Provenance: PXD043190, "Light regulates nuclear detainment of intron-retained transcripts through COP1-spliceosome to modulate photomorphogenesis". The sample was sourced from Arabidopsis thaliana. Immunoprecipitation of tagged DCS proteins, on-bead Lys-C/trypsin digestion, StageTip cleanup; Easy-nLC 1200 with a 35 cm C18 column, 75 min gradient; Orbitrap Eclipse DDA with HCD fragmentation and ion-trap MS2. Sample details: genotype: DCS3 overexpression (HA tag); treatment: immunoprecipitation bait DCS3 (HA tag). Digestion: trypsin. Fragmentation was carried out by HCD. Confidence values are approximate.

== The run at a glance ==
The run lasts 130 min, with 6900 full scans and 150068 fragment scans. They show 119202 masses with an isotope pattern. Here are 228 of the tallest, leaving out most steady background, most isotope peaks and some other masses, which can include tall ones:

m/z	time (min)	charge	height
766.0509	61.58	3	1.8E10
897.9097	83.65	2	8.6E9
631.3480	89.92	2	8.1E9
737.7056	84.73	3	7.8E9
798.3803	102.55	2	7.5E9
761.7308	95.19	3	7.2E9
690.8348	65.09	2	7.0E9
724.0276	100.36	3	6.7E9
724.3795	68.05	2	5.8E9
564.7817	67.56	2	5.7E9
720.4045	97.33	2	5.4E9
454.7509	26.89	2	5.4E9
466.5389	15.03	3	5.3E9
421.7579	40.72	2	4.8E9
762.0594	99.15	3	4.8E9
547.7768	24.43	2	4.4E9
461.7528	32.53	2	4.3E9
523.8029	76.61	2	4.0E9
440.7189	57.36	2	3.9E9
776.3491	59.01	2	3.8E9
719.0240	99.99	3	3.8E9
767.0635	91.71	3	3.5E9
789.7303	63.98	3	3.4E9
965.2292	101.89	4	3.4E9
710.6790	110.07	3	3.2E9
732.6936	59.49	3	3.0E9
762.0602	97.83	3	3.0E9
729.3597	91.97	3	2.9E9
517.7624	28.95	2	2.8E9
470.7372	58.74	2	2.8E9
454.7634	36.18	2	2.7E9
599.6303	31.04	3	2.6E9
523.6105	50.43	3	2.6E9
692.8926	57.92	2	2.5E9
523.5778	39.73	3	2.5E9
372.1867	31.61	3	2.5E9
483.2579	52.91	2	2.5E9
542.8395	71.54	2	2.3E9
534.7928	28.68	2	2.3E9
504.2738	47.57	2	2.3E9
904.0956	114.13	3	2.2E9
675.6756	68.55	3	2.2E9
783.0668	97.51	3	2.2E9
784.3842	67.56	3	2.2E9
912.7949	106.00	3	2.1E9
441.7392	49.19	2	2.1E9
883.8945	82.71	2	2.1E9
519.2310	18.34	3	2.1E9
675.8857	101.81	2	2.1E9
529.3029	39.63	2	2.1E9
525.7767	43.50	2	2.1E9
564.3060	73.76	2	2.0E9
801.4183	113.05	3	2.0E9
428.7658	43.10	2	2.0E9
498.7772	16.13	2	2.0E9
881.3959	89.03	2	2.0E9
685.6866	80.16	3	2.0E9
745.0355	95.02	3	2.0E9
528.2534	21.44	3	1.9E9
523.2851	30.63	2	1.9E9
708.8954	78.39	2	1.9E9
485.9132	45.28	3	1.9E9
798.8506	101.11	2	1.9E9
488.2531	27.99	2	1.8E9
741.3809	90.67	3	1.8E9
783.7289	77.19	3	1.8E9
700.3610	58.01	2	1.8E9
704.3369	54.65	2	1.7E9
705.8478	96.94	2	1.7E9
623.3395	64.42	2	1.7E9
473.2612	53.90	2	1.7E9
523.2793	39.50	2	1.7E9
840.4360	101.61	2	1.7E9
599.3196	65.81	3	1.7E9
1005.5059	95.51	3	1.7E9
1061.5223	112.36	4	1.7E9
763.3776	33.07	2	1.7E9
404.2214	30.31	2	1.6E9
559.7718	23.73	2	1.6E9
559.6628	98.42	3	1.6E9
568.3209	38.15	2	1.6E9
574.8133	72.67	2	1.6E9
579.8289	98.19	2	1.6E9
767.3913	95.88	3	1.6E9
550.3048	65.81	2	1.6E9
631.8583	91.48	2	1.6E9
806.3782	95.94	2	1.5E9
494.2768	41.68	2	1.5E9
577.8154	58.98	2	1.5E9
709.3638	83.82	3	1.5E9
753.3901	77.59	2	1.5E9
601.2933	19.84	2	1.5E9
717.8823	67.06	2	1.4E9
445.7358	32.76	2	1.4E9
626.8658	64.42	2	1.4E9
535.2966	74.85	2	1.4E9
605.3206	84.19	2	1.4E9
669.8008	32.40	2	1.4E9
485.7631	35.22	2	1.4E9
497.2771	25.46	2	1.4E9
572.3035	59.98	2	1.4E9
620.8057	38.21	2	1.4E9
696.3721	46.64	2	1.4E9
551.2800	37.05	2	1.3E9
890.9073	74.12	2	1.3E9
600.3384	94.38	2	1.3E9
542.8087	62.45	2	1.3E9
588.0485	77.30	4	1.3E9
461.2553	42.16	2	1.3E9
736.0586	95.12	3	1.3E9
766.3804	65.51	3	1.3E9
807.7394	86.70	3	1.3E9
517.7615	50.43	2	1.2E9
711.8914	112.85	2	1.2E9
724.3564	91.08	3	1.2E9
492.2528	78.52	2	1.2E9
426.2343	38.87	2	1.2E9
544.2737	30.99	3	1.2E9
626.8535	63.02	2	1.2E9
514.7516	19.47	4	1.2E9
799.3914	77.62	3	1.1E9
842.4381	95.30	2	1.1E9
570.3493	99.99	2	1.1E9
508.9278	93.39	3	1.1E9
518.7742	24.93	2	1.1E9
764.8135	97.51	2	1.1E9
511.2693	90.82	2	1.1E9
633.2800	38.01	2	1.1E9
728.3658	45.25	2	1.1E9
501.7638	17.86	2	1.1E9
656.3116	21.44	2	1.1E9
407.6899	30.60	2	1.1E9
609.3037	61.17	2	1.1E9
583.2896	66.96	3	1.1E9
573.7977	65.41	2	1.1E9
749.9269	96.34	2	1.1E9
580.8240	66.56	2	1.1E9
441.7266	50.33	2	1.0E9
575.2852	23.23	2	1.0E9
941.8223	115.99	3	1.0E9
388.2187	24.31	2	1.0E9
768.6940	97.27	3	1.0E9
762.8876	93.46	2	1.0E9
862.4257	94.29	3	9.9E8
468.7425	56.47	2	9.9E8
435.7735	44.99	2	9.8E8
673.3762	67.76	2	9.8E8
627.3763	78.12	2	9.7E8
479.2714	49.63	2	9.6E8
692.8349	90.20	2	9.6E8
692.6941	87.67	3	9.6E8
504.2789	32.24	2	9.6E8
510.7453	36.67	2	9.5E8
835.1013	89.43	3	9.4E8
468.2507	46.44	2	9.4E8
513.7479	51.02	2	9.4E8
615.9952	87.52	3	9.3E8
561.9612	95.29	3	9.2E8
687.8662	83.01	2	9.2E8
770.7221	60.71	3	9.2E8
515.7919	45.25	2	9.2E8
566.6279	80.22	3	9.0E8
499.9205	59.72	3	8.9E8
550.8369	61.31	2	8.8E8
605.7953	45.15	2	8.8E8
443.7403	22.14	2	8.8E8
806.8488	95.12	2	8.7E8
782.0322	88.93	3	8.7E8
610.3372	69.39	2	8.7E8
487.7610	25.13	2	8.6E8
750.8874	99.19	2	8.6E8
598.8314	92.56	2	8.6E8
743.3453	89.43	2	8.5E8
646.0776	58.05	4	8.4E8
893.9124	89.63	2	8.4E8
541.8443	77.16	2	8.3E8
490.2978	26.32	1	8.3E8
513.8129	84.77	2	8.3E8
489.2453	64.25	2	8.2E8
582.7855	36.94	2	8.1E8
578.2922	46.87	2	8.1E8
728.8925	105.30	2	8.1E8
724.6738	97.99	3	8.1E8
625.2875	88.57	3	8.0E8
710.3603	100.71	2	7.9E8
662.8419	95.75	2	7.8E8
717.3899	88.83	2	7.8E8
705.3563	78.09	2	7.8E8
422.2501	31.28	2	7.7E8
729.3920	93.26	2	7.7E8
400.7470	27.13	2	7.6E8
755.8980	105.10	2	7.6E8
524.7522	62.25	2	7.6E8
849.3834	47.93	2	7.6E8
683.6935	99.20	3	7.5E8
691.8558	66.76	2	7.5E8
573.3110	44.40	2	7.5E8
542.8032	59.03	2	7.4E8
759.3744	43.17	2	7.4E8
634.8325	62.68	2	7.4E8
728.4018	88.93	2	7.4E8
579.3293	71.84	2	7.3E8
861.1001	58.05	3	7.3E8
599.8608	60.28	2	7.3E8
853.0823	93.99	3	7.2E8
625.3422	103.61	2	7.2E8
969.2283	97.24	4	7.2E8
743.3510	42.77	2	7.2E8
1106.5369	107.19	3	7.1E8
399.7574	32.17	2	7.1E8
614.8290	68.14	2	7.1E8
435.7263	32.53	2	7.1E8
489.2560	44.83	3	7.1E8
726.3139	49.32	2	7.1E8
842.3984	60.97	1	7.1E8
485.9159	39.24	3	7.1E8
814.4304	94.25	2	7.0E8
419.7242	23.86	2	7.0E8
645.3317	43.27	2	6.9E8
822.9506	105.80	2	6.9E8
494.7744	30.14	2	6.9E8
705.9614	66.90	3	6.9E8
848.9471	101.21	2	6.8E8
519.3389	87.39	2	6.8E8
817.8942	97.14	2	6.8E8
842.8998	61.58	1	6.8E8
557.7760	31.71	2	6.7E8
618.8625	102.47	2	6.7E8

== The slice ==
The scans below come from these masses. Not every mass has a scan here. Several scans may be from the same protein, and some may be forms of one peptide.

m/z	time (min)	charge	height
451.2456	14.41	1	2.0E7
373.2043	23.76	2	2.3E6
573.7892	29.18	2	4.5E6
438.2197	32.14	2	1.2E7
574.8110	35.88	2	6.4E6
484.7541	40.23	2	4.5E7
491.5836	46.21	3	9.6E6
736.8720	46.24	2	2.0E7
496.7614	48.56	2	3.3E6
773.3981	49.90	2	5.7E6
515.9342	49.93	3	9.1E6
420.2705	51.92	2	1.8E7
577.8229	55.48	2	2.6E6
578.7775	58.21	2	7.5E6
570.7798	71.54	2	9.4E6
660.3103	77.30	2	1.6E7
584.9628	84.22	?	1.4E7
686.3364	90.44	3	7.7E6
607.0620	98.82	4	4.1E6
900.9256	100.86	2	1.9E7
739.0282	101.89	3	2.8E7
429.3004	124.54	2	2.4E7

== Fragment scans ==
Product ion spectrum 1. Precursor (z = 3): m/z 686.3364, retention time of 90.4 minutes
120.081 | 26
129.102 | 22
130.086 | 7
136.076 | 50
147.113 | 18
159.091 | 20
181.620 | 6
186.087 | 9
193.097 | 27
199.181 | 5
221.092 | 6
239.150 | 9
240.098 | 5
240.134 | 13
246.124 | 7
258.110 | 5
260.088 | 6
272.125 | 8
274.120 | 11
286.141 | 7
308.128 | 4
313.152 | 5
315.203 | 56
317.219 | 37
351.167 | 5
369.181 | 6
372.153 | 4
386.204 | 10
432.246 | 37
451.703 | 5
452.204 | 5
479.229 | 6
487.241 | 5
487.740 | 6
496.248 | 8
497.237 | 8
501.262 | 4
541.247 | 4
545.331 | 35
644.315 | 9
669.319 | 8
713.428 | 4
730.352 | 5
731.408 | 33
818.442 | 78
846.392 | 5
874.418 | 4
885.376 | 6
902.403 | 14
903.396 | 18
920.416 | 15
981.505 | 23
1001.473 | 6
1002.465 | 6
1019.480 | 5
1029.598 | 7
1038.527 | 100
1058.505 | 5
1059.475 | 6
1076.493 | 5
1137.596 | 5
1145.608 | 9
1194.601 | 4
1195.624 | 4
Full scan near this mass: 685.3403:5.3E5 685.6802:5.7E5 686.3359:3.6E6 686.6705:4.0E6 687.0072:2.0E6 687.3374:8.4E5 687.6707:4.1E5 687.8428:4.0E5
Labelled peaks: b2-H2O++ (120.08) | y1-H2O+ (129.10) | y1-NH3+ (130.09) | imm(Y) (136.08) | y1+ (147.11) | imm(W) (159.09) | internal GY-CO (193.10) | internal GY (221.09) | b2-H2O+ (239.15) | internal EQ-H2O (240.10) | b2-NH3+ (240.13) | internal SW-CO (246.12) | internal EQ (258.11) | internal SDG (260.09) | internal DGV (272.13) | internal SW (274.12) | internal IDG (286.14) | y3+ (317.22) | b3-NH3+ (369.18) | b3+ (386.20) | y4+ (432.25) | b8-H2O++ (451.70) | b4-H2O+ (496.25) | b4-NH3+ (497.24) | y5+ (545.33) | b6-H2O+ (730.35) | y6+ (731.41) | y7+ (818.44) | b8-H2O+ (902.40) | b8+ (920.42) | y8+ (981.51) | b9-H2O+ (1001.47) | b9+ (1019.48) | y9+ (1038.53) | b10-NH3+ (1059.48) | b10+ (1076.49) | y10+ (1137.60)
Call: QKEQFSDGVGYSWIDGLK
Conf.: 99%

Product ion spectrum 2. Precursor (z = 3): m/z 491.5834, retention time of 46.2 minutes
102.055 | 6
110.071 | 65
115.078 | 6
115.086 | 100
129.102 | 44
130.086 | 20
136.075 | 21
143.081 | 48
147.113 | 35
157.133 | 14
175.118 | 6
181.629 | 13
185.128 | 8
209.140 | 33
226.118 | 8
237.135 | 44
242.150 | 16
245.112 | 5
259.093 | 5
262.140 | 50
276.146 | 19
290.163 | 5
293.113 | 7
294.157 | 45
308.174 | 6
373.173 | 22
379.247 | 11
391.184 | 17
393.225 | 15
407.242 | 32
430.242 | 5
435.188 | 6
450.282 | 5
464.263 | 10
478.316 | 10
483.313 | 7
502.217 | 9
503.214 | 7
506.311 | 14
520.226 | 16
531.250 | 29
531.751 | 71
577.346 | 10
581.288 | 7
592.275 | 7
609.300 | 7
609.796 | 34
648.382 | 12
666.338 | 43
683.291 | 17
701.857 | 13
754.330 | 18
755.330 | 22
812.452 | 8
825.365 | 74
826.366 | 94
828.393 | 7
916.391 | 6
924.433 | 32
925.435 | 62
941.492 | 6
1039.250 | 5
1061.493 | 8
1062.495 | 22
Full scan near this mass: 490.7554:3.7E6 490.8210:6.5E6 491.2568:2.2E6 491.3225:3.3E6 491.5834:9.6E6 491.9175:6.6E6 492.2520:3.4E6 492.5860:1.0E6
Labelled peaks: imm(E) (102.06) | imm(H) (110.07) | a2+ (115.09) | y1-H2O+ (129.10) | y1-NH3+ (130.09) | imm(Y) (136.08) | b2+ (143.08) | y1+ (147.11) | internal AL-CO (157.13) | internal AL (185.13) | internal VH-CO (209.14) | internal VH (237.14) | internal ALG (242.15) | y2-NH3+ (245.11) | internal EE (259.09) | y2+ (262.14) | internal YE (293.11) | internal GVH (294.16) | internal HVA (308.17) | y3-H2O+ (373.17) | y3+ (391.18) | internal GVHV (393.23) | internal LGVH (407.24) | internal AAYE (435.19) | y4-H2O+ (502.22) | y4+ (520.23) | y9++ (531.25) | y11++ (609.30) | b7+ (648.38) | y5+ (683.29) | y6+ (754.33) | y7+ (825.37) | y8+ (924.43) | y9+ (1061.49)
Call: AALGVHVAAYEEDK
Conf.: 99%

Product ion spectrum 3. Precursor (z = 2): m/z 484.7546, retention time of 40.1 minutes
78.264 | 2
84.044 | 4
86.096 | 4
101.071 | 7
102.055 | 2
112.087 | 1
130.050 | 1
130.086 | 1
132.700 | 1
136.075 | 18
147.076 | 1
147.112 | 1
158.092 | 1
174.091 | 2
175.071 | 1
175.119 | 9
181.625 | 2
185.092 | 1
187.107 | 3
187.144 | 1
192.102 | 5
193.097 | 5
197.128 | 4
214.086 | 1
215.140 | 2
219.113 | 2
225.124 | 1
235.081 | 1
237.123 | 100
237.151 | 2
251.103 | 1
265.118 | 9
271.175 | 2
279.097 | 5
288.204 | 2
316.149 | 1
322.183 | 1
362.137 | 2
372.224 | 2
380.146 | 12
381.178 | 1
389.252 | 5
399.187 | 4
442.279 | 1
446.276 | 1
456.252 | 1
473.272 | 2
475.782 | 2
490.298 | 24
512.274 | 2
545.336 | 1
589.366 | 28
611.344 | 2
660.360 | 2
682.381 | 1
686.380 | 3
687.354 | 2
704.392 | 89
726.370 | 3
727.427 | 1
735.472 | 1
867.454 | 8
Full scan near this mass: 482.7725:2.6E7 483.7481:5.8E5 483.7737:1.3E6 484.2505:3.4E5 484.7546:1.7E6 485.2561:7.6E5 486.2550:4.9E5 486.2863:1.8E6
Labelled peaks: imm(L/I) (86.10) | imm(R-NH3) (112.09) | imm(Y) (136.08) | y1-NH3+ (158.09) | y1+ (175.12) | internal TI-CO (187.14) | internal TI-H2O (197.13) | internal TI (215.14) | a2+ (237.12) | internal YD-CO (251.10) | b2+ (265.12) | y2-NH3+ (271.18) | internal YD (279.10) | y2+ (288.20) | internal DVT (316.15) | b3-H2O+ (362.14) | y3-NH3+ (372.22) | b3+ (380.15) | y3+ (389.25) | y4-NH3+ (473.27) | y4+ (490.30) | y5+ (589.37) | y6-H2O+ (686.38) | y6+ (704.39) | y7+ (867.45)
Call: TYDVTTIR
Conf.: 99%

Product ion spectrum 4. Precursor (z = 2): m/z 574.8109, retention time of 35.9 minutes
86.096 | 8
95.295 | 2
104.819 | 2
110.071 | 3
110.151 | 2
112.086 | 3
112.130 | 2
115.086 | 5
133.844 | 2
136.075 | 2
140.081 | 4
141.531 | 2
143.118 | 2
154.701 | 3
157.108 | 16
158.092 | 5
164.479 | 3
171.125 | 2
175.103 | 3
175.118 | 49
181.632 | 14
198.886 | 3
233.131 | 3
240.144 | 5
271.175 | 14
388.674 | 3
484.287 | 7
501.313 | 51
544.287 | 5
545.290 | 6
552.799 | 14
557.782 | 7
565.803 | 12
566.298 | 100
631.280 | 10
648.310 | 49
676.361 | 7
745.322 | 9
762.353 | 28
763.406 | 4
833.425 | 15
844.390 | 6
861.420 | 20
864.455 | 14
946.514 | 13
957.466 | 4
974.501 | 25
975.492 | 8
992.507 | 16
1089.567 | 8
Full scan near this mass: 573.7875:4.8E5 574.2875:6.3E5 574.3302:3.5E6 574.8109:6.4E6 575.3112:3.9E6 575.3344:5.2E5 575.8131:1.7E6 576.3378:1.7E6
Labelled peaks: imm(L/I) (86.10) | imm(R-NH3) (112.09) | y1-H2O+ (157.11) | y1-NH3+ (158.09) | y1+ (175.12) | y2-NH3+ (271.18) | y4-NH3+ (484.29) | y4+ (501.31) | prec-H2O++ (565.80) | prec-NH3++ (566.30) | b5-NH3+ (631.28) | b5+ (648.31) | b6-NH3+ (745.32) | b6+ (762.35) | y6+ (763.41) | a7+ (833.43) | b7-NH3+ (844.39) | b7+ (861.42) | y7+ (864.46) | a8+ (946.51) | b8-NH3+ (957.47) | b8+ (974.50) | y8-NH3+ (975.49) | y8+ (992.51)
Call: RQTFDNVLR
Conf.: 99%

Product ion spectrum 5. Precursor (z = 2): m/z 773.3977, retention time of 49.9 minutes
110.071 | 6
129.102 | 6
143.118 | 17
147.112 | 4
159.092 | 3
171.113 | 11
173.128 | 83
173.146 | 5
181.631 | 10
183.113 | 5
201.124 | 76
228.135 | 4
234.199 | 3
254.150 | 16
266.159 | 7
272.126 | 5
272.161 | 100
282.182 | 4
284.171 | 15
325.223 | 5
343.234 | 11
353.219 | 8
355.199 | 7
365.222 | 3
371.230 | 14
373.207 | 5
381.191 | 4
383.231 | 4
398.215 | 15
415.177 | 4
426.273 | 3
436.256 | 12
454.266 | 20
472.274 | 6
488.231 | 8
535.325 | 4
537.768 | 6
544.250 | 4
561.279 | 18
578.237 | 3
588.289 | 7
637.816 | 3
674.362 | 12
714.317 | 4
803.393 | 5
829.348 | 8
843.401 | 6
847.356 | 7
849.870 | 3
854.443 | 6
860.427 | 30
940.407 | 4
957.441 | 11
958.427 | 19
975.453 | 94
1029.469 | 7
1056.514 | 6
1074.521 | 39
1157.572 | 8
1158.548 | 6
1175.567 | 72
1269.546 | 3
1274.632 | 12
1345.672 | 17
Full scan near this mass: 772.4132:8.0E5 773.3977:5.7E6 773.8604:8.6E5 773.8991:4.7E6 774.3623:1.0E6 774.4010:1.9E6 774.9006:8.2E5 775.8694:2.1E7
Labelled peaks: imm(H) (110.07) | y1-H2O+ (129.10) | internal VA-CO (143.12) | y1+ (147.11) | internal VA (171.11) | a2+ (173.13) | b2-H2O+ (183.11) | b2+ (201.12) | b3-H2O+ (254.15) | y2-H2O+ (266.16) | internal VN[+0.9840]G (272.13) | b3+ (272.16) | y2+ (284.17) | a4+ (343.23) | b4-H2O+ (353.22) | b4+ (371.23) | y3-NH3+ (381.19) | y3+ (398.22) | b5-H2O+ (454.27) | b5+ (472.27) | y8++ (488.23) | y9++ (537.77) | y4-NH3+ (544.25) | y4+ (561.28) | y10++ (588.29) | y11++ (637.82) | y5+ (674.36) | y7-NH3+ (843.40) | y7+ (860.43) | y8-H2O+ (957.44) | y8-NH3+ (958.43) | y8+ (975.45) | y9-H2O+ (1056.51) | y9+ (1074.52) | y10-H2O+ (1157.57) | y10-NH3+ (1158.55) | y10+ (1175.57) | y11+ (1274.63) | y12+ (1345.67)
Call: TVAVTVN[+0.9840]GEIYNHK
Conf.: 99%

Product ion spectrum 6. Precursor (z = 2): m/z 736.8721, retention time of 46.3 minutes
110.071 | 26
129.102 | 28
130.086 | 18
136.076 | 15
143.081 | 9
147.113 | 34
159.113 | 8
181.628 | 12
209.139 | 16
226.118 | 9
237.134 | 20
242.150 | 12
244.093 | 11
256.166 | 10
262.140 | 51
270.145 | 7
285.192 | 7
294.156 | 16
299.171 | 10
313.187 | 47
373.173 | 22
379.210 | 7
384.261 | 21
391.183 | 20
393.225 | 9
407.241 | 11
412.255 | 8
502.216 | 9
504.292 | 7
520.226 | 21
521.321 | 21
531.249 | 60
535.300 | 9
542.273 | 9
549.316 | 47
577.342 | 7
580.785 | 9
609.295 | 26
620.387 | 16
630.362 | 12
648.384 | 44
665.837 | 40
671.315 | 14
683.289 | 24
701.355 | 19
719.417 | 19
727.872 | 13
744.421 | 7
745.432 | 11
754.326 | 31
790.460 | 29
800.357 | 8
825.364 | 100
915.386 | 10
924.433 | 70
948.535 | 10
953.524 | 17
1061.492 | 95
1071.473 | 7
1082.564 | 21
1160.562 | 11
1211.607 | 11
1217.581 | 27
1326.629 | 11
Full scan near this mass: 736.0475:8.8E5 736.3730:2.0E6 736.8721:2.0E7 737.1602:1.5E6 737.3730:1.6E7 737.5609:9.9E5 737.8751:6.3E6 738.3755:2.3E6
The same neutral mass as scan 2, at another charge and at about the same time. Recurring here: scan 2's y4+, y5+, y6+, y7+, y8+, y9+, y9++ and y11++.
Labelled peaks: imm(H) (110.07) | y1-H2O+ (129.10) | y1-NH3+ (130.09) | imm(Y) (136.08) | b2+ (143.08) | y1+ (147.11) | internal VH-CO (209.14) | internal VH (237.13) | internal ALG (242.15) | b3+ (256.17) | y2+ (262.14) | a4+ (285.19) | internal GVH (294.16) | b4+ (313.19) | y3-H2O+ (373.17) | internal HVAA (379.21) | a5+ (384.26) | y3+ (391.18) | internal GVHV (393.23) | internal LGVH (407.24) | b5+ (412.26) | y4-H2O+ (502.22) | y4+ (520.23) | a6+ (521.32) | y9++ (531.25) | b6+ (549.32) | y10++ (580.79) | y11++ (609.30) | a7+ (620.39) | b7+ (648.38) | y12++ (665.84) | y5+ (683.29) | y13++ (701.36) | b8+ (719.42) | prec-H2O++ (727.87) | y6+ (754.33) | b9+ (790.46) | y7+ (825.36) | y8+ (924.43) | b10+ (953.52) | y9+ (1061.49) | b11+ (1082.56) | y10+ (1160.56) | b12+ (1211.61) | y11+ (1217.58) | b13+ (1326.63)
Call: AALGVHVAAYEEDK
Conf.: 99%

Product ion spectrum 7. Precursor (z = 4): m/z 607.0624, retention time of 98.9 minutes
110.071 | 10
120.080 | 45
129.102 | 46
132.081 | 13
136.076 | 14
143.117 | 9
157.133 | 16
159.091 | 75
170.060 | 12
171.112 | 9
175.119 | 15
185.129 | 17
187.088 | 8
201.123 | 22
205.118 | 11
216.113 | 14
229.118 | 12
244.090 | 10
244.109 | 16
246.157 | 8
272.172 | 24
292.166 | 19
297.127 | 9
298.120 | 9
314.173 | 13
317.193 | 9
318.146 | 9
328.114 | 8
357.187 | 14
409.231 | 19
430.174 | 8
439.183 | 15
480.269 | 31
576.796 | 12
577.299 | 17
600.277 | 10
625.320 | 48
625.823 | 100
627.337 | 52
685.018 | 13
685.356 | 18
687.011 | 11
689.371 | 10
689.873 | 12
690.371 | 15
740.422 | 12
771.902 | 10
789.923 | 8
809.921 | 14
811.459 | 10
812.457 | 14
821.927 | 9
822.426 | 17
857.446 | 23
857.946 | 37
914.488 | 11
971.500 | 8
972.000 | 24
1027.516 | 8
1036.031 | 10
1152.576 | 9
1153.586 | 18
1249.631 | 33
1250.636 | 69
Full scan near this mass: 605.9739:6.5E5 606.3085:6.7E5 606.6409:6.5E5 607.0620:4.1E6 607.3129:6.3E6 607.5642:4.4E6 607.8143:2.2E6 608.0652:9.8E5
Labelled peaks: imm(H) (110.07) | imm(F) (120.08) | imm(Y) (136.08) | a2+ (143.12) | imm(W) (159.09) | b2+ (171.11) | y1+ (175.12) | y3++ (205.12) | y2+ (272.17) | y5++ (314.17) | y3+ (409.23) | internal WQD (430.17) | internal PPED (439.18) | y4+ (480.27) | y10++ (576.80) | y10++ M+1 (577.30) | b5+ (600.28) | y11++ (625.32) | y5+ (627.34) | y12++ (689.37) | y12++ M+1 (689.87) | y12++ M+2 (690.37) | y6+ (740.42) | y7+ (811.46) | y10+ (1152.58) | y11+ (1249.63)
Call: LGWQDIATYKPPEDALFAHPR
Conf.: 99%

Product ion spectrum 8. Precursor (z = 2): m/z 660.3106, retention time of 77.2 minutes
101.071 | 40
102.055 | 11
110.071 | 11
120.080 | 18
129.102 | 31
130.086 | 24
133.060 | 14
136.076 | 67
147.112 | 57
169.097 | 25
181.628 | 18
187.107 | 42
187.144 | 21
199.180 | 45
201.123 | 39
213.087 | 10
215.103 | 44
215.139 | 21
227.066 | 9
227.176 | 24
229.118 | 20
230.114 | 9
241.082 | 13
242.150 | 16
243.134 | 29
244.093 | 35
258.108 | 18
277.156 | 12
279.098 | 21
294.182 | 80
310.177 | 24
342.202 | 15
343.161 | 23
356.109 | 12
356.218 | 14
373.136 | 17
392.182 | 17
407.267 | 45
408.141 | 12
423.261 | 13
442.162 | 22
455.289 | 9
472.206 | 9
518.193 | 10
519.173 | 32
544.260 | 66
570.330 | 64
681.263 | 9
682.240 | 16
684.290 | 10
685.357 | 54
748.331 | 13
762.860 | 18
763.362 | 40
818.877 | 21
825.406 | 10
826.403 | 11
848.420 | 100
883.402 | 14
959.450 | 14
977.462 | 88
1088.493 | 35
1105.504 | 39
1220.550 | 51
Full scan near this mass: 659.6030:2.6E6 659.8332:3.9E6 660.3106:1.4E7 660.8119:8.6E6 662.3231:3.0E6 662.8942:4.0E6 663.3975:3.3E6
Labelled peaks: imm(Q) (101.07) | imm(E) (102.06) | imm(F) (120.08) | y1-H2O+ (129.10) | y1-NH3+ (130.09) | imm(Y) (136.08) | y1+ (147.11) | a2+ (187.11) | b2+ (215.10) | internal QE-CO (230.11) | internal DQ (244.09) | internal QE (258.11) | y2-NH3+ (277.16) | internal YD (279.10) | y2+ (294.18) | b3+ (343.16) | internal DQE (373.14) | internal DYL (392.18) | y3+ (407.27) | internal EYD (408.14) | internal YDY (442.16) | b4+ (472.21) | y8-H2O++ (544.26) | y4+ (570.33) | y5+ (685.36) | y6+ (848.42) | y7-H2O+ (959.45) | y7+ (977.46) | y8-NH3+ (1088.49) | y9+ (1220.55)
Call: VDQEYDYLFK
Conf.: 99%

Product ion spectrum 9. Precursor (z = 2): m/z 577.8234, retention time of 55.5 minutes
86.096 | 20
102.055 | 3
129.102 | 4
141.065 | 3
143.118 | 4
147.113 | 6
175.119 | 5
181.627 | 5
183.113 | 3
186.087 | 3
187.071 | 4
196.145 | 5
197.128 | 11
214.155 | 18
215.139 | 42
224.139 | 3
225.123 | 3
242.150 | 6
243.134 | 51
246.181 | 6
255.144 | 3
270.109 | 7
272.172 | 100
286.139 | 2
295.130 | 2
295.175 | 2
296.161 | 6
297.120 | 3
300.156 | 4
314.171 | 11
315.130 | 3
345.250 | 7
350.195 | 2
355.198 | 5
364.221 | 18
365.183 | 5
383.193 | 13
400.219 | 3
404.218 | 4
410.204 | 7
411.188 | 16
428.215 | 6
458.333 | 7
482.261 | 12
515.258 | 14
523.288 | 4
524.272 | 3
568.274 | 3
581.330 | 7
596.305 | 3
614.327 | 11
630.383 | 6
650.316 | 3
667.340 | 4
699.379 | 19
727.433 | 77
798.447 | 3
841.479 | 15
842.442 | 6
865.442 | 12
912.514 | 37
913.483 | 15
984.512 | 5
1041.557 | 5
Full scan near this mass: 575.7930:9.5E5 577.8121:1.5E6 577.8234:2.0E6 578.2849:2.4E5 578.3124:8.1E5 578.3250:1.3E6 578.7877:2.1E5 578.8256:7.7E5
Labelled peaks: imm(L/I) (86.10) | imm(E) (102.06) | y1-H2O+ (129.10) | y1+ (147.11) | internal AN (186.09) | a2+ (215.14) | b2-H2O+ (225.12) | b2+ (243.13) | y2+ (246.18) | internal PGD (270.11) | internal GDI (286.14) | b3-H2O+ (296.16) | internal EAN-H2O (297.12) | b3+ (314.17) | internal EAN (315.13) | y3+ (345.25) | y7++ (364.22) | internal PGDI (383.19) | a4+ (400.22) | b4-H2O+ (410.20) | b4-NH3+ (411.19) | b4+ (428.22) | y4+ (458.33) | internal PGDIV (482.26) | internal PGDIVV (581.33) | y6+ (630.38) | y7+ (727.43) | y8+ (841.48) | y9+ (912.51) | y10+ (1041.56)
Call: LEANPGDIVVK
Conf.: 99%

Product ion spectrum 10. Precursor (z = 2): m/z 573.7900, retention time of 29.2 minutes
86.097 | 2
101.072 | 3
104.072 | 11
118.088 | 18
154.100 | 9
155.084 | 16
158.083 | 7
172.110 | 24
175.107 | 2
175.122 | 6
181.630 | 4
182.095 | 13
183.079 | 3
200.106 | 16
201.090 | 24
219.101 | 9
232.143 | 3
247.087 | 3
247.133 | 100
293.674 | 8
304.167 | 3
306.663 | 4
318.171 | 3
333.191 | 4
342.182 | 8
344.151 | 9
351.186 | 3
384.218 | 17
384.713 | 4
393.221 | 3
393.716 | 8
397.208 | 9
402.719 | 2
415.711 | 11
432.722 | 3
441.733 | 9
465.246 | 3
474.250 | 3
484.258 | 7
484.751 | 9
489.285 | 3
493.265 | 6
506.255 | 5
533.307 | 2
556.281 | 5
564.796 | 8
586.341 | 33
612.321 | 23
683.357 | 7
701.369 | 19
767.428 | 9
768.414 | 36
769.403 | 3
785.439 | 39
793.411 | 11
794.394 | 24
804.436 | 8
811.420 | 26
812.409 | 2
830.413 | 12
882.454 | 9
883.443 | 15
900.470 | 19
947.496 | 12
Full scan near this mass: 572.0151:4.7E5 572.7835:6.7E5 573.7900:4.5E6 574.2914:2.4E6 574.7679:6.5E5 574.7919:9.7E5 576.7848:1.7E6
Labelled peaks: no ion series assigned
Call: not identified

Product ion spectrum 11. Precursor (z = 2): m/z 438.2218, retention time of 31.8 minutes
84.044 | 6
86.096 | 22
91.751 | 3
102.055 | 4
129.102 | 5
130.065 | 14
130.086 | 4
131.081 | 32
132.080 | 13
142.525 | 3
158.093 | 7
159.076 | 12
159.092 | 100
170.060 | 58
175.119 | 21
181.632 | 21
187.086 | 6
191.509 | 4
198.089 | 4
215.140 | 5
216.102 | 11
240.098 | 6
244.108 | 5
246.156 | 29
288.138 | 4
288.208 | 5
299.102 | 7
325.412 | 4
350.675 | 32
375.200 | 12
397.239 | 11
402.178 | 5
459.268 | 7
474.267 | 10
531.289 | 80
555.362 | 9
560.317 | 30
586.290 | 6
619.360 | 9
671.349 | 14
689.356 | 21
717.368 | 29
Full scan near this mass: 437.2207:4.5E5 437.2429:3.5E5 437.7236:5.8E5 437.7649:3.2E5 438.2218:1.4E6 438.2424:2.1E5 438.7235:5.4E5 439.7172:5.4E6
Labelled peaks: imm(E-H2O) (84.04) | imm(E) (102.06) | a2+ (131.08) | y1-NH3+ (158.09) | b2+ (159.08) | imm(W) (159.09) | y1+ (175.12) | internal WG (244.11) | y2+ (246.16) | y6-NH3++ (350.68) | y3+ (375.20) | b4+ (402.18) | y4+ (474.27) | y5+ (531.29) | y6+ (717.37)
Call: SAWGVEAR
Conf.: 99%

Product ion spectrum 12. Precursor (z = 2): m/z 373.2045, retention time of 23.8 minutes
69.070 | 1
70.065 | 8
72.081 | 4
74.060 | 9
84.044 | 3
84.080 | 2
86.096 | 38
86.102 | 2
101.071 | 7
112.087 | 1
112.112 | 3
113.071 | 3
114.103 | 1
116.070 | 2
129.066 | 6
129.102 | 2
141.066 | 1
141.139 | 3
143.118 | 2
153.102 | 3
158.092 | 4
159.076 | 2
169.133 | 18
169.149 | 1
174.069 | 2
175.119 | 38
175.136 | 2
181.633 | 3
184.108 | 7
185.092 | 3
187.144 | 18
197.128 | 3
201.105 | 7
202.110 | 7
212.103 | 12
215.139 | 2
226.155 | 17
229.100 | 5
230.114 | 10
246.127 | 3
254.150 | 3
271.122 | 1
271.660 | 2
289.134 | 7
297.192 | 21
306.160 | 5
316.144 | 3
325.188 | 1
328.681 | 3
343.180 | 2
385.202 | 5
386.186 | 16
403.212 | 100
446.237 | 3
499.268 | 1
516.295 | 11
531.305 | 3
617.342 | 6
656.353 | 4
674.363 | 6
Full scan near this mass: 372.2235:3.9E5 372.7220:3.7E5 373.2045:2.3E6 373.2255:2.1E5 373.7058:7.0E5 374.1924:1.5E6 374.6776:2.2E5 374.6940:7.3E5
Labelled peaks: imm(P) (70.07) | imm(T) (74.06) | imm(L/I) (86.10) | a2+ (101.07) | imm(R-NH3) (112.09) | b2+ (129.07) | internal GT-H2O (141.07) | y1-NH3+ (158.09) | internal GT (159.08) | y1+ (175.12) | internal TI-CO (187.14) | internal TI-H2O (197.13) | internal PM-CO (201.11) | b3-H2O+ (212.10) | internal TI (215.14) | internal PM (229.10) | b3+ (230.11) | y2-NH3+ (289.13) | y2+ (306.16) | b4-H2O+ (325.19) | y6-H2O++ (328.68) | y3-H2O+ (385.20) | y3-NH3+ (386.19) | y3+ (403.21) | y4-NH3+ (499.27) | y4+ (516.30) | y5+ (617.34) | y6-H2O+ (656.35) | y6+ (674.36)
Call: AGTIPMR
Conf.: 99%

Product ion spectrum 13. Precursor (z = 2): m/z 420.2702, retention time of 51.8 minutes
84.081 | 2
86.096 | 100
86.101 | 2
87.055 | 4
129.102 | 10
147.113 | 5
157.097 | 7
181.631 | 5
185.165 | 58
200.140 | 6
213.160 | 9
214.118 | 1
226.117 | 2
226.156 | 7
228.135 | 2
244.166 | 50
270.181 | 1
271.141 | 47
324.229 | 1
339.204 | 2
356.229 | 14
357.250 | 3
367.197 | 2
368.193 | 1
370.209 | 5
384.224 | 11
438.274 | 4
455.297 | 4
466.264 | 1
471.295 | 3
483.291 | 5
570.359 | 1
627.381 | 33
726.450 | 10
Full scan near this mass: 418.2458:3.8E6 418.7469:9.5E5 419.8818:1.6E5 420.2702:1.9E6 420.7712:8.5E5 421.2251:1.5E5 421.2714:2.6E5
Labelled peaks: imm(K-NH3) (84.08) | imm(L/I) (86.10) | imm(N) (87.06) | y1-H2O+ (129.10) | y1+ (147.11) | internal VG (157.10) | a2+ (185.17) | internal NI-CO (200.14) | b2+ (213.16) | internal VN (214.12) | y2-H2O+ (226.16) | internal NI (228.14) | y2+ (244.17) | b3+ (270.18) | internal GVN (271.14) | y3+ (357.25) | internal VGVN (370.21) | internal GVNI (384.22) | a5+ (455.30) | b5-NH3+ (466.26) | y4+ (471.30) | b5+ (483.29) | y5+ (570.36) | y6+ (627.38) | y7+ (726.45)
Call: IVGVNIPK
Conf.: 99%

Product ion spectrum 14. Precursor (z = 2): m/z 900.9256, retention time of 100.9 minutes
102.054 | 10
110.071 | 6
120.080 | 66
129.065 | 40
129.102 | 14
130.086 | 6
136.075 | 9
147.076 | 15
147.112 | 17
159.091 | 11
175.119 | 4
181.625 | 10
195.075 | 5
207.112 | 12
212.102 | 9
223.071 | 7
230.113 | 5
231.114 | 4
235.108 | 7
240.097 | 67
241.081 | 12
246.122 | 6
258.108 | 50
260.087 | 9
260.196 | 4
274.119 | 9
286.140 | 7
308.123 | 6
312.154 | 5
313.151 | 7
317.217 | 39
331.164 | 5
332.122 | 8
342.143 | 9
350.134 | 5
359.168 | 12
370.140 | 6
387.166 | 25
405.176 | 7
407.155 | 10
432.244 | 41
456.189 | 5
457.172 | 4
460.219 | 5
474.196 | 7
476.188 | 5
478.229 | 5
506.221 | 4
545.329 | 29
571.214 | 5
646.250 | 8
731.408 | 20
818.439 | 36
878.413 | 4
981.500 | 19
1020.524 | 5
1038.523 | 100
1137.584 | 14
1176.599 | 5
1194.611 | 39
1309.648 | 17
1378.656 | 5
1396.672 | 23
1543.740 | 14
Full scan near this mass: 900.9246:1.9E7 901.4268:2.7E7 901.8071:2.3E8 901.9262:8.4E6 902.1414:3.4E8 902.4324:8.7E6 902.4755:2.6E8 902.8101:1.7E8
Against scan 1, the neutral mass is about 256.15 Da lighter. The peaks in common include scan 1's y3+, y4+, y5+, y6+, y7+, y8+, y9+ and y10+.
Labelled peaks: a1+ (102.05) | imm(F) (120.08) | y1-H2O+ (129.10) | y1-NH3+ (130.09) | imm(Y) (136.08) | y1+ (147.11) | imm(W) (159.09) | internal FS-CO (207.11) | a2+ (230.11) | internal FS (235.11) | b2-H2O+ (240.10) | b2-NH3+ (241.08) | internal SW-CO (246.12) | b2+ (258.11) | internal SDG (260.09) | y2+ (260.20) | internal SW (274.12) | internal IDG (286.14) | internal GYS (308.12) | y3+ (317.22) | internal FSD-H2O (332.12) | internal FSD (350.13) | b3-H2O+ (387.17) | b3+ (405.18) | internal FSDG (407.16) | y4+ (432.24) | b4-H2O+ (474.20) | y5+ (545.33) | b6-H2O+ (646.25) | y6+ (731.41) | y7+ (818.44) | y8+ (981.50) | y9+ (1038.52) | y10+ (1137.58) | y11-H2O+ (1176.60) | y11+ (1194.61) | y12+ (1309.65) | y13-H2O+ (1378.66) | y13+ (1396.67) | y14+ (1543.74)
Call: EQFSDGVGYSWIDGLK
Conf.: 99%

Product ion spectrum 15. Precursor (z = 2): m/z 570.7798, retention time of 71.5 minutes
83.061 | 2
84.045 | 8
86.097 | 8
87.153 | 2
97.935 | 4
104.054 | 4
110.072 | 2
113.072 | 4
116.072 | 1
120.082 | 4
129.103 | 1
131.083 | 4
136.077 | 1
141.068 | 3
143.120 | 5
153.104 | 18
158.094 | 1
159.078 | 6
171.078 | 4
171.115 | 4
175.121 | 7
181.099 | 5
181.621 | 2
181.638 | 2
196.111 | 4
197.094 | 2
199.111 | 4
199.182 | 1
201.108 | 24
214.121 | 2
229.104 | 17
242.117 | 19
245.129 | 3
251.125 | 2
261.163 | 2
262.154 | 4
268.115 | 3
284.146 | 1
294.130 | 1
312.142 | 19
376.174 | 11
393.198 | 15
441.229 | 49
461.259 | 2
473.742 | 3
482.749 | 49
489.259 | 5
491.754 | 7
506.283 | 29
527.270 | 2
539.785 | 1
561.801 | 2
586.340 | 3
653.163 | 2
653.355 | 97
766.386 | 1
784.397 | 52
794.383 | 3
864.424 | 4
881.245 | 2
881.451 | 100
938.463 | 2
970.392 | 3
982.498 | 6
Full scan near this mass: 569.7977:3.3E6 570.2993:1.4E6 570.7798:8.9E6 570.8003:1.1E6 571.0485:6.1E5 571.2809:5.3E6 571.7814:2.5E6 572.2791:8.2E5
Labelled peaks: imm(L/I) (86.10) | imm(M) (104.05) | imm(F) (120.08) | a2+ (131.08) | b2-H2O+ (141.07) | y1-NH3+ (158.09) | b2+ (159.08) | internal TP-CO (171.12) | y1+ (175.12) | internal TP-H2O (181.10) | internal TP (199.11) | internal PM-CO (201.11) | internal PM (229.10) | b3-H2O+ (242.12) | y2-NH3+ (245.13) | internal FL (261.16) | y2+ (262.15) | y3-NH3+ (376.17) | y3+ (393.20) | y7++ (441.23) | y8-H2O++ (482.75) | y4-NH3+ (489.26) | y8++ (491.75) | y4+ (506.28) | y5+ (653.36) | y6-H2O+ (766.39) | y6+ (784.40) | y7-NH3+ (864.42) | y7+ (881.45) | y8+ (982.50)
Call: ASTPMFLMSR
Conf.: 99%

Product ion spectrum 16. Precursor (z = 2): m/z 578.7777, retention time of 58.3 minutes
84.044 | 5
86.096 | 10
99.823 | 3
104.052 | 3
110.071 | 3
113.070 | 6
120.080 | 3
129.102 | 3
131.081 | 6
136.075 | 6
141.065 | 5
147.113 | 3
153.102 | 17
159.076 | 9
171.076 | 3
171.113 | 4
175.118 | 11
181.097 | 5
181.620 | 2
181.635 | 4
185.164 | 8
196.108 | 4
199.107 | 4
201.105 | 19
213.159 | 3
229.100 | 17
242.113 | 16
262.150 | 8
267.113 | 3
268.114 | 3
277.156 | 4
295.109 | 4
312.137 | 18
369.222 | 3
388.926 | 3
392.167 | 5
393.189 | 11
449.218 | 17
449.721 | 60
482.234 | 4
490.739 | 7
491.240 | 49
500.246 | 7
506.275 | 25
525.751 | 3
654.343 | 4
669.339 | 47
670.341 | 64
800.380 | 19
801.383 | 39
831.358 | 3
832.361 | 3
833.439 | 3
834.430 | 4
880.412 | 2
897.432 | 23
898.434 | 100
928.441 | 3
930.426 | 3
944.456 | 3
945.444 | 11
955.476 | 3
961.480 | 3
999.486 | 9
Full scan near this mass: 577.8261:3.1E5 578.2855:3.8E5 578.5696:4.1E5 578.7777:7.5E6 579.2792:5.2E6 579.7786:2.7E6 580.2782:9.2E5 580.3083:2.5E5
Compared with scan 15, the neutral mass is about 16.00 Da heavier. Recurring here: scan 15's b2+, y1+, y2+, y3+ and y4+. Moved by the same mass, divided by the ion's charge: scan 15's y6+ to 800.38, y7+ to 897.43, y7++ to 449.22.
Labelled peaks: imm(L/I) (86.10) | imm(M) (104.05) | imm(F) (120.08) | a2+ (131.08) | b2-H2O+ (141.07) | b2+ (159.08) | y1+ (175.12) | b3-H2O+ (242.11) | y2+ (262.15) | y3+ (393.19) | y7++ (449.22) | y8-H2O++ (490.74) | y4+ (506.28) | y6+ (800.38) | y7-NH3+ (880.41) | y7+ (897.43)
Call: ASTPM[+15.9949]FLMSR
Conf.: 80%
Other contenders: ASTPMFLM[+15.9949]SR (confidence 15%)
The doubt is over which residue is modified.

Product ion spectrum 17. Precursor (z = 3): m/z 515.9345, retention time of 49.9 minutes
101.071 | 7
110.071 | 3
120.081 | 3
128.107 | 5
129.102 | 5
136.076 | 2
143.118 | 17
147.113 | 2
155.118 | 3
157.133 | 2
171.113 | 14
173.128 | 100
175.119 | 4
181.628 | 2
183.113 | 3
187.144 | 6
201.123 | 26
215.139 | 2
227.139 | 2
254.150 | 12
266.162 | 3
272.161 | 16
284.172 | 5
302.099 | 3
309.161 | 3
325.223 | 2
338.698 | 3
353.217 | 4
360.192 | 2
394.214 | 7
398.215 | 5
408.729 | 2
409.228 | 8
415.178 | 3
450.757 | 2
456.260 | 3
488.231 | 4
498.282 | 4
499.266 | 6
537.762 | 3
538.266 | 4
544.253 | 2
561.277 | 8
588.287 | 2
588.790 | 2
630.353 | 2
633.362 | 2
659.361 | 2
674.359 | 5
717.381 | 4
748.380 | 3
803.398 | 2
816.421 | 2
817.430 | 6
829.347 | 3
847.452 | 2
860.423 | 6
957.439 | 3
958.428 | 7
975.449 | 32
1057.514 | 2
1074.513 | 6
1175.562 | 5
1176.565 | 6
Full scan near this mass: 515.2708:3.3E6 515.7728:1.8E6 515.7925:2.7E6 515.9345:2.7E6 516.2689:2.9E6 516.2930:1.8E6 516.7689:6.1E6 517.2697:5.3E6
The same neutral mass as scan 5, in a different charge state and at about the same time. The peaks in common include scan 5's y5+, y7+, y8+, y8++, y9+, y9++, y10+ and y10++.
Labelled peaks: imm(H) (110.07) | y1-H2O+ (129.10) | imm(Y) (136.08) | internal VA-CO (143.12) | y1+ (147.11) | internal VA (171.11) | a2+ (173.13) | b2-H2O+ (183.11) | b2+ (201.12) | b3-H2O+ (254.15) | y2-H2O+ (266.16) | b3+ (272.16) | y2+ (284.17) | internal N[+0.9840]GE (302.10) | b4-H2O+ (353.22) | y3+ (398.22) | internal N[+0.9840]GEI (415.18) | y8++ (488.23) | y9++ (537.76) | y9++ M+1 (538.27) | y4-NH3+ (544.25) | y4+ (561.28) | y10++ (588.29) | y10++ M+1 (588.79) | y5+ (674.36) | y6+ (803.40) | y7+ (860.42) | y8-H2O+ (957.44) | y8-NH3+ (958.43) | y8+ (975.45) | y9+ (1074.51) | y10+ (1175.56) | y10+ M+1 (1176.57)
Call: TVAVTVN[+0.9840]GEIYNHK
Conf.: 99%

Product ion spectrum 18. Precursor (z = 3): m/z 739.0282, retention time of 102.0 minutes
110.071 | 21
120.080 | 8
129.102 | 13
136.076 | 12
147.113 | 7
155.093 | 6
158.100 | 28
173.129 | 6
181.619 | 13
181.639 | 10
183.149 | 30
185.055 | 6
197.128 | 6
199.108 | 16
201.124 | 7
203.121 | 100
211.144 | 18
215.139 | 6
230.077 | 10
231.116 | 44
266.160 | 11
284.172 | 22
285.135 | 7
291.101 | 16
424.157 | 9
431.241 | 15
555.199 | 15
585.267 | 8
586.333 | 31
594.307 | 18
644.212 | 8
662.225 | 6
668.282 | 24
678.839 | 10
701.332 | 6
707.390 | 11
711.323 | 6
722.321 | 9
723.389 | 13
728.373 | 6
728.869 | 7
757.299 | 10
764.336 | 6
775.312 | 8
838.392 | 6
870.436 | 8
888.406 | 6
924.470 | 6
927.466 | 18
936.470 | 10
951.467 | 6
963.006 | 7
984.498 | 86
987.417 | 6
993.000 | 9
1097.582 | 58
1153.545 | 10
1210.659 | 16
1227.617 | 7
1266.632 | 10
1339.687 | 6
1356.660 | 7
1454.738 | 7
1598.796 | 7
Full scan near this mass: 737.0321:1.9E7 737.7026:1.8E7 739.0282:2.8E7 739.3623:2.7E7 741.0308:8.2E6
Labelled peaks: imm(H) (110.07) | imm(F) (120.08) | y1-H2O+ (129.10) | imm(Y) (136.08) | y1+ (147.11) | internal LS-CO (173.13) | internal LS (201.12) | a2+ (203.12) | b2+ (231.12) | y2-H2O+ (266.16) | y2+ (284.17) | internal FH (285.14) | b4+ (431.24) | y4+ (594.31) | y5+ (707.39) | y6+ (870.44) | y7+ (927.47) | y8+ (984.50) | b10-H2O+ (987.42) | y18++ (993.00) | y9+ (1097.58) | y10+ (1210.66) | y11+ (1339.69) | y12+ (1454.74) | y14+ (1598.80)
Call: MVLSGEGSDEILGGYLYFHK
Conf.: 99%

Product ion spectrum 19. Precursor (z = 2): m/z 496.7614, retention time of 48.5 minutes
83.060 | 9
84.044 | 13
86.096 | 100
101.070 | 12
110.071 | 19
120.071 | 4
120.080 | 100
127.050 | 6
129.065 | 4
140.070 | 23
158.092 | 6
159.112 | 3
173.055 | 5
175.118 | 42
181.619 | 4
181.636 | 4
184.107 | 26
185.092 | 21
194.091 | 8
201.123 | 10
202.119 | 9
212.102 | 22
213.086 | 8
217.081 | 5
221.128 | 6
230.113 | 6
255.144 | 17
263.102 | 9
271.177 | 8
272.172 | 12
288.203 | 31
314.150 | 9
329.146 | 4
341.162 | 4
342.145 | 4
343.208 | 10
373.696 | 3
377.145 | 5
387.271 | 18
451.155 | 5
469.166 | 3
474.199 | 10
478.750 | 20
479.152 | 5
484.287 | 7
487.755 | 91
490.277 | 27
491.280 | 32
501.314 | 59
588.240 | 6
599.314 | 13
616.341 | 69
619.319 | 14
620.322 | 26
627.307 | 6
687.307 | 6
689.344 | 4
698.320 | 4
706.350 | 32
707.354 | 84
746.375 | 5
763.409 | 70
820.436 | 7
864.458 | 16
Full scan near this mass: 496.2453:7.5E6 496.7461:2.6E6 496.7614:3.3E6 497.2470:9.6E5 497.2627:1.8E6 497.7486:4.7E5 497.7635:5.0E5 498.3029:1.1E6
Compared with scan 4, this peptide measures about 156.10 Da lighter. Recurring here: scan 4's y1+, y4+, y6+ and y7+.
Labelled peaks: imm(Q-NH3) (84.04) | imm(L/I) (86.10) | a1+ (101.07) | imm(F) (120.08) | y1-NH3+ (158.09) | y1+ (175.12) | a2+ (202.12) | b2-H2O+ (212.10) | b2-NH3+ (213.09) | b2+ (230.11) | internal FD (263.10) | y2-NH3+ (271.18) | y2+ (288.20) | internal DNV (329.15) | y6-NH3++ (373.70) | internal FDN (377.15) | y3+ (387.27) | b4-H2O+ (474.20) | y4-NH3+ (484.29) | prec-H2O++ (487.76) | y4+ (501.31) | b5-H2O+ (588.24) | y5-NH3+ (599.31) | y5+ (616.34) | b6-H2O+ (687.31) | y6-NH3+ (746.38) | y6+ (763.41) | y7+ (864.46)
Call: QTFDNVLR
Conf.: 99%

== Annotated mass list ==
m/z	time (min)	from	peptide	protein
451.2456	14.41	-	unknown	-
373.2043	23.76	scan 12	AGTIPMR	RPL3A
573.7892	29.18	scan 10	unknown	-
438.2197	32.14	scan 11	SAWGVEAR	ASN2 (or a close relative)
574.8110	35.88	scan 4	RQTFDNVLR	RABA2C (or a close relative)
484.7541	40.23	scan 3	TYDVTTIR	ASN2 (or a close relative)
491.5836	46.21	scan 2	AALGVHVAAYEEDK	ASN2
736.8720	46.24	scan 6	AALGVHVAAYEEDK	ASN2
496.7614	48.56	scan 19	QTFDNVLR	RABA2C (or a close relative)
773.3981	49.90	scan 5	TVAVTVN[+0.9840]GEIYNHK	ASN2
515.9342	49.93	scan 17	TVAVTVN[+0.9840]GEIYNHK	ASN2
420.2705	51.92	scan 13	IVGVNIPK	RPL3A
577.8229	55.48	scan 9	LEANPGDIVVK	At2g20050/At2g20040
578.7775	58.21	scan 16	ASTPM[+15.9949]FLMSR (site uncertain)	ASN2 (or a close relative)
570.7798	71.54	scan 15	ASTPMFLMSR	ASN2 (or a close relative)
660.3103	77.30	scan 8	VDQEYDYLFK	RABA2C
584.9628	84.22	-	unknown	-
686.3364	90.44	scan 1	QKEQFSDGVGYSWIDGLK	ASN2 (or a close relative)
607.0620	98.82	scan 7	LGWQDIATYKPPEDALFAHPR	RNC1
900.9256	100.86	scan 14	EQFSDGVGYSWIDGLK	ASN2 (or a close relative)
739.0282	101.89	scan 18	MVLSGEGSDEILGGYLYFHK	ASN2
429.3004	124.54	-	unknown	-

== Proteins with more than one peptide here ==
- Scans 1, 2, 3, 5, 6, 11, 14, 15, 16, 17 and 18: 8 peptides of Asparagine synthetase [glutamine-hydrolyzing] 2 (ASN2, Q9LV77). These scans cover residues 69-82, 312-329, 338-357, 388-395, 449-466 and 545-558 of its 578 residues. 5 of the peptides could also come from a close relative.
- Scans 4, 8 and 19: 3 peptides of Ras-related protein RABA2c (RABA2C, Q96283). These scans cover residues 5-14 and 97-105 of its 217 residues. 2 of the peptides could also come from a close relative.
- Scans 12 and 13: 2 peptides of Large ribosomal subunit protein uL3c (RPL3A, Q9SKX4). These scans cover residues 126-132 and 263-270 of its 271 residues.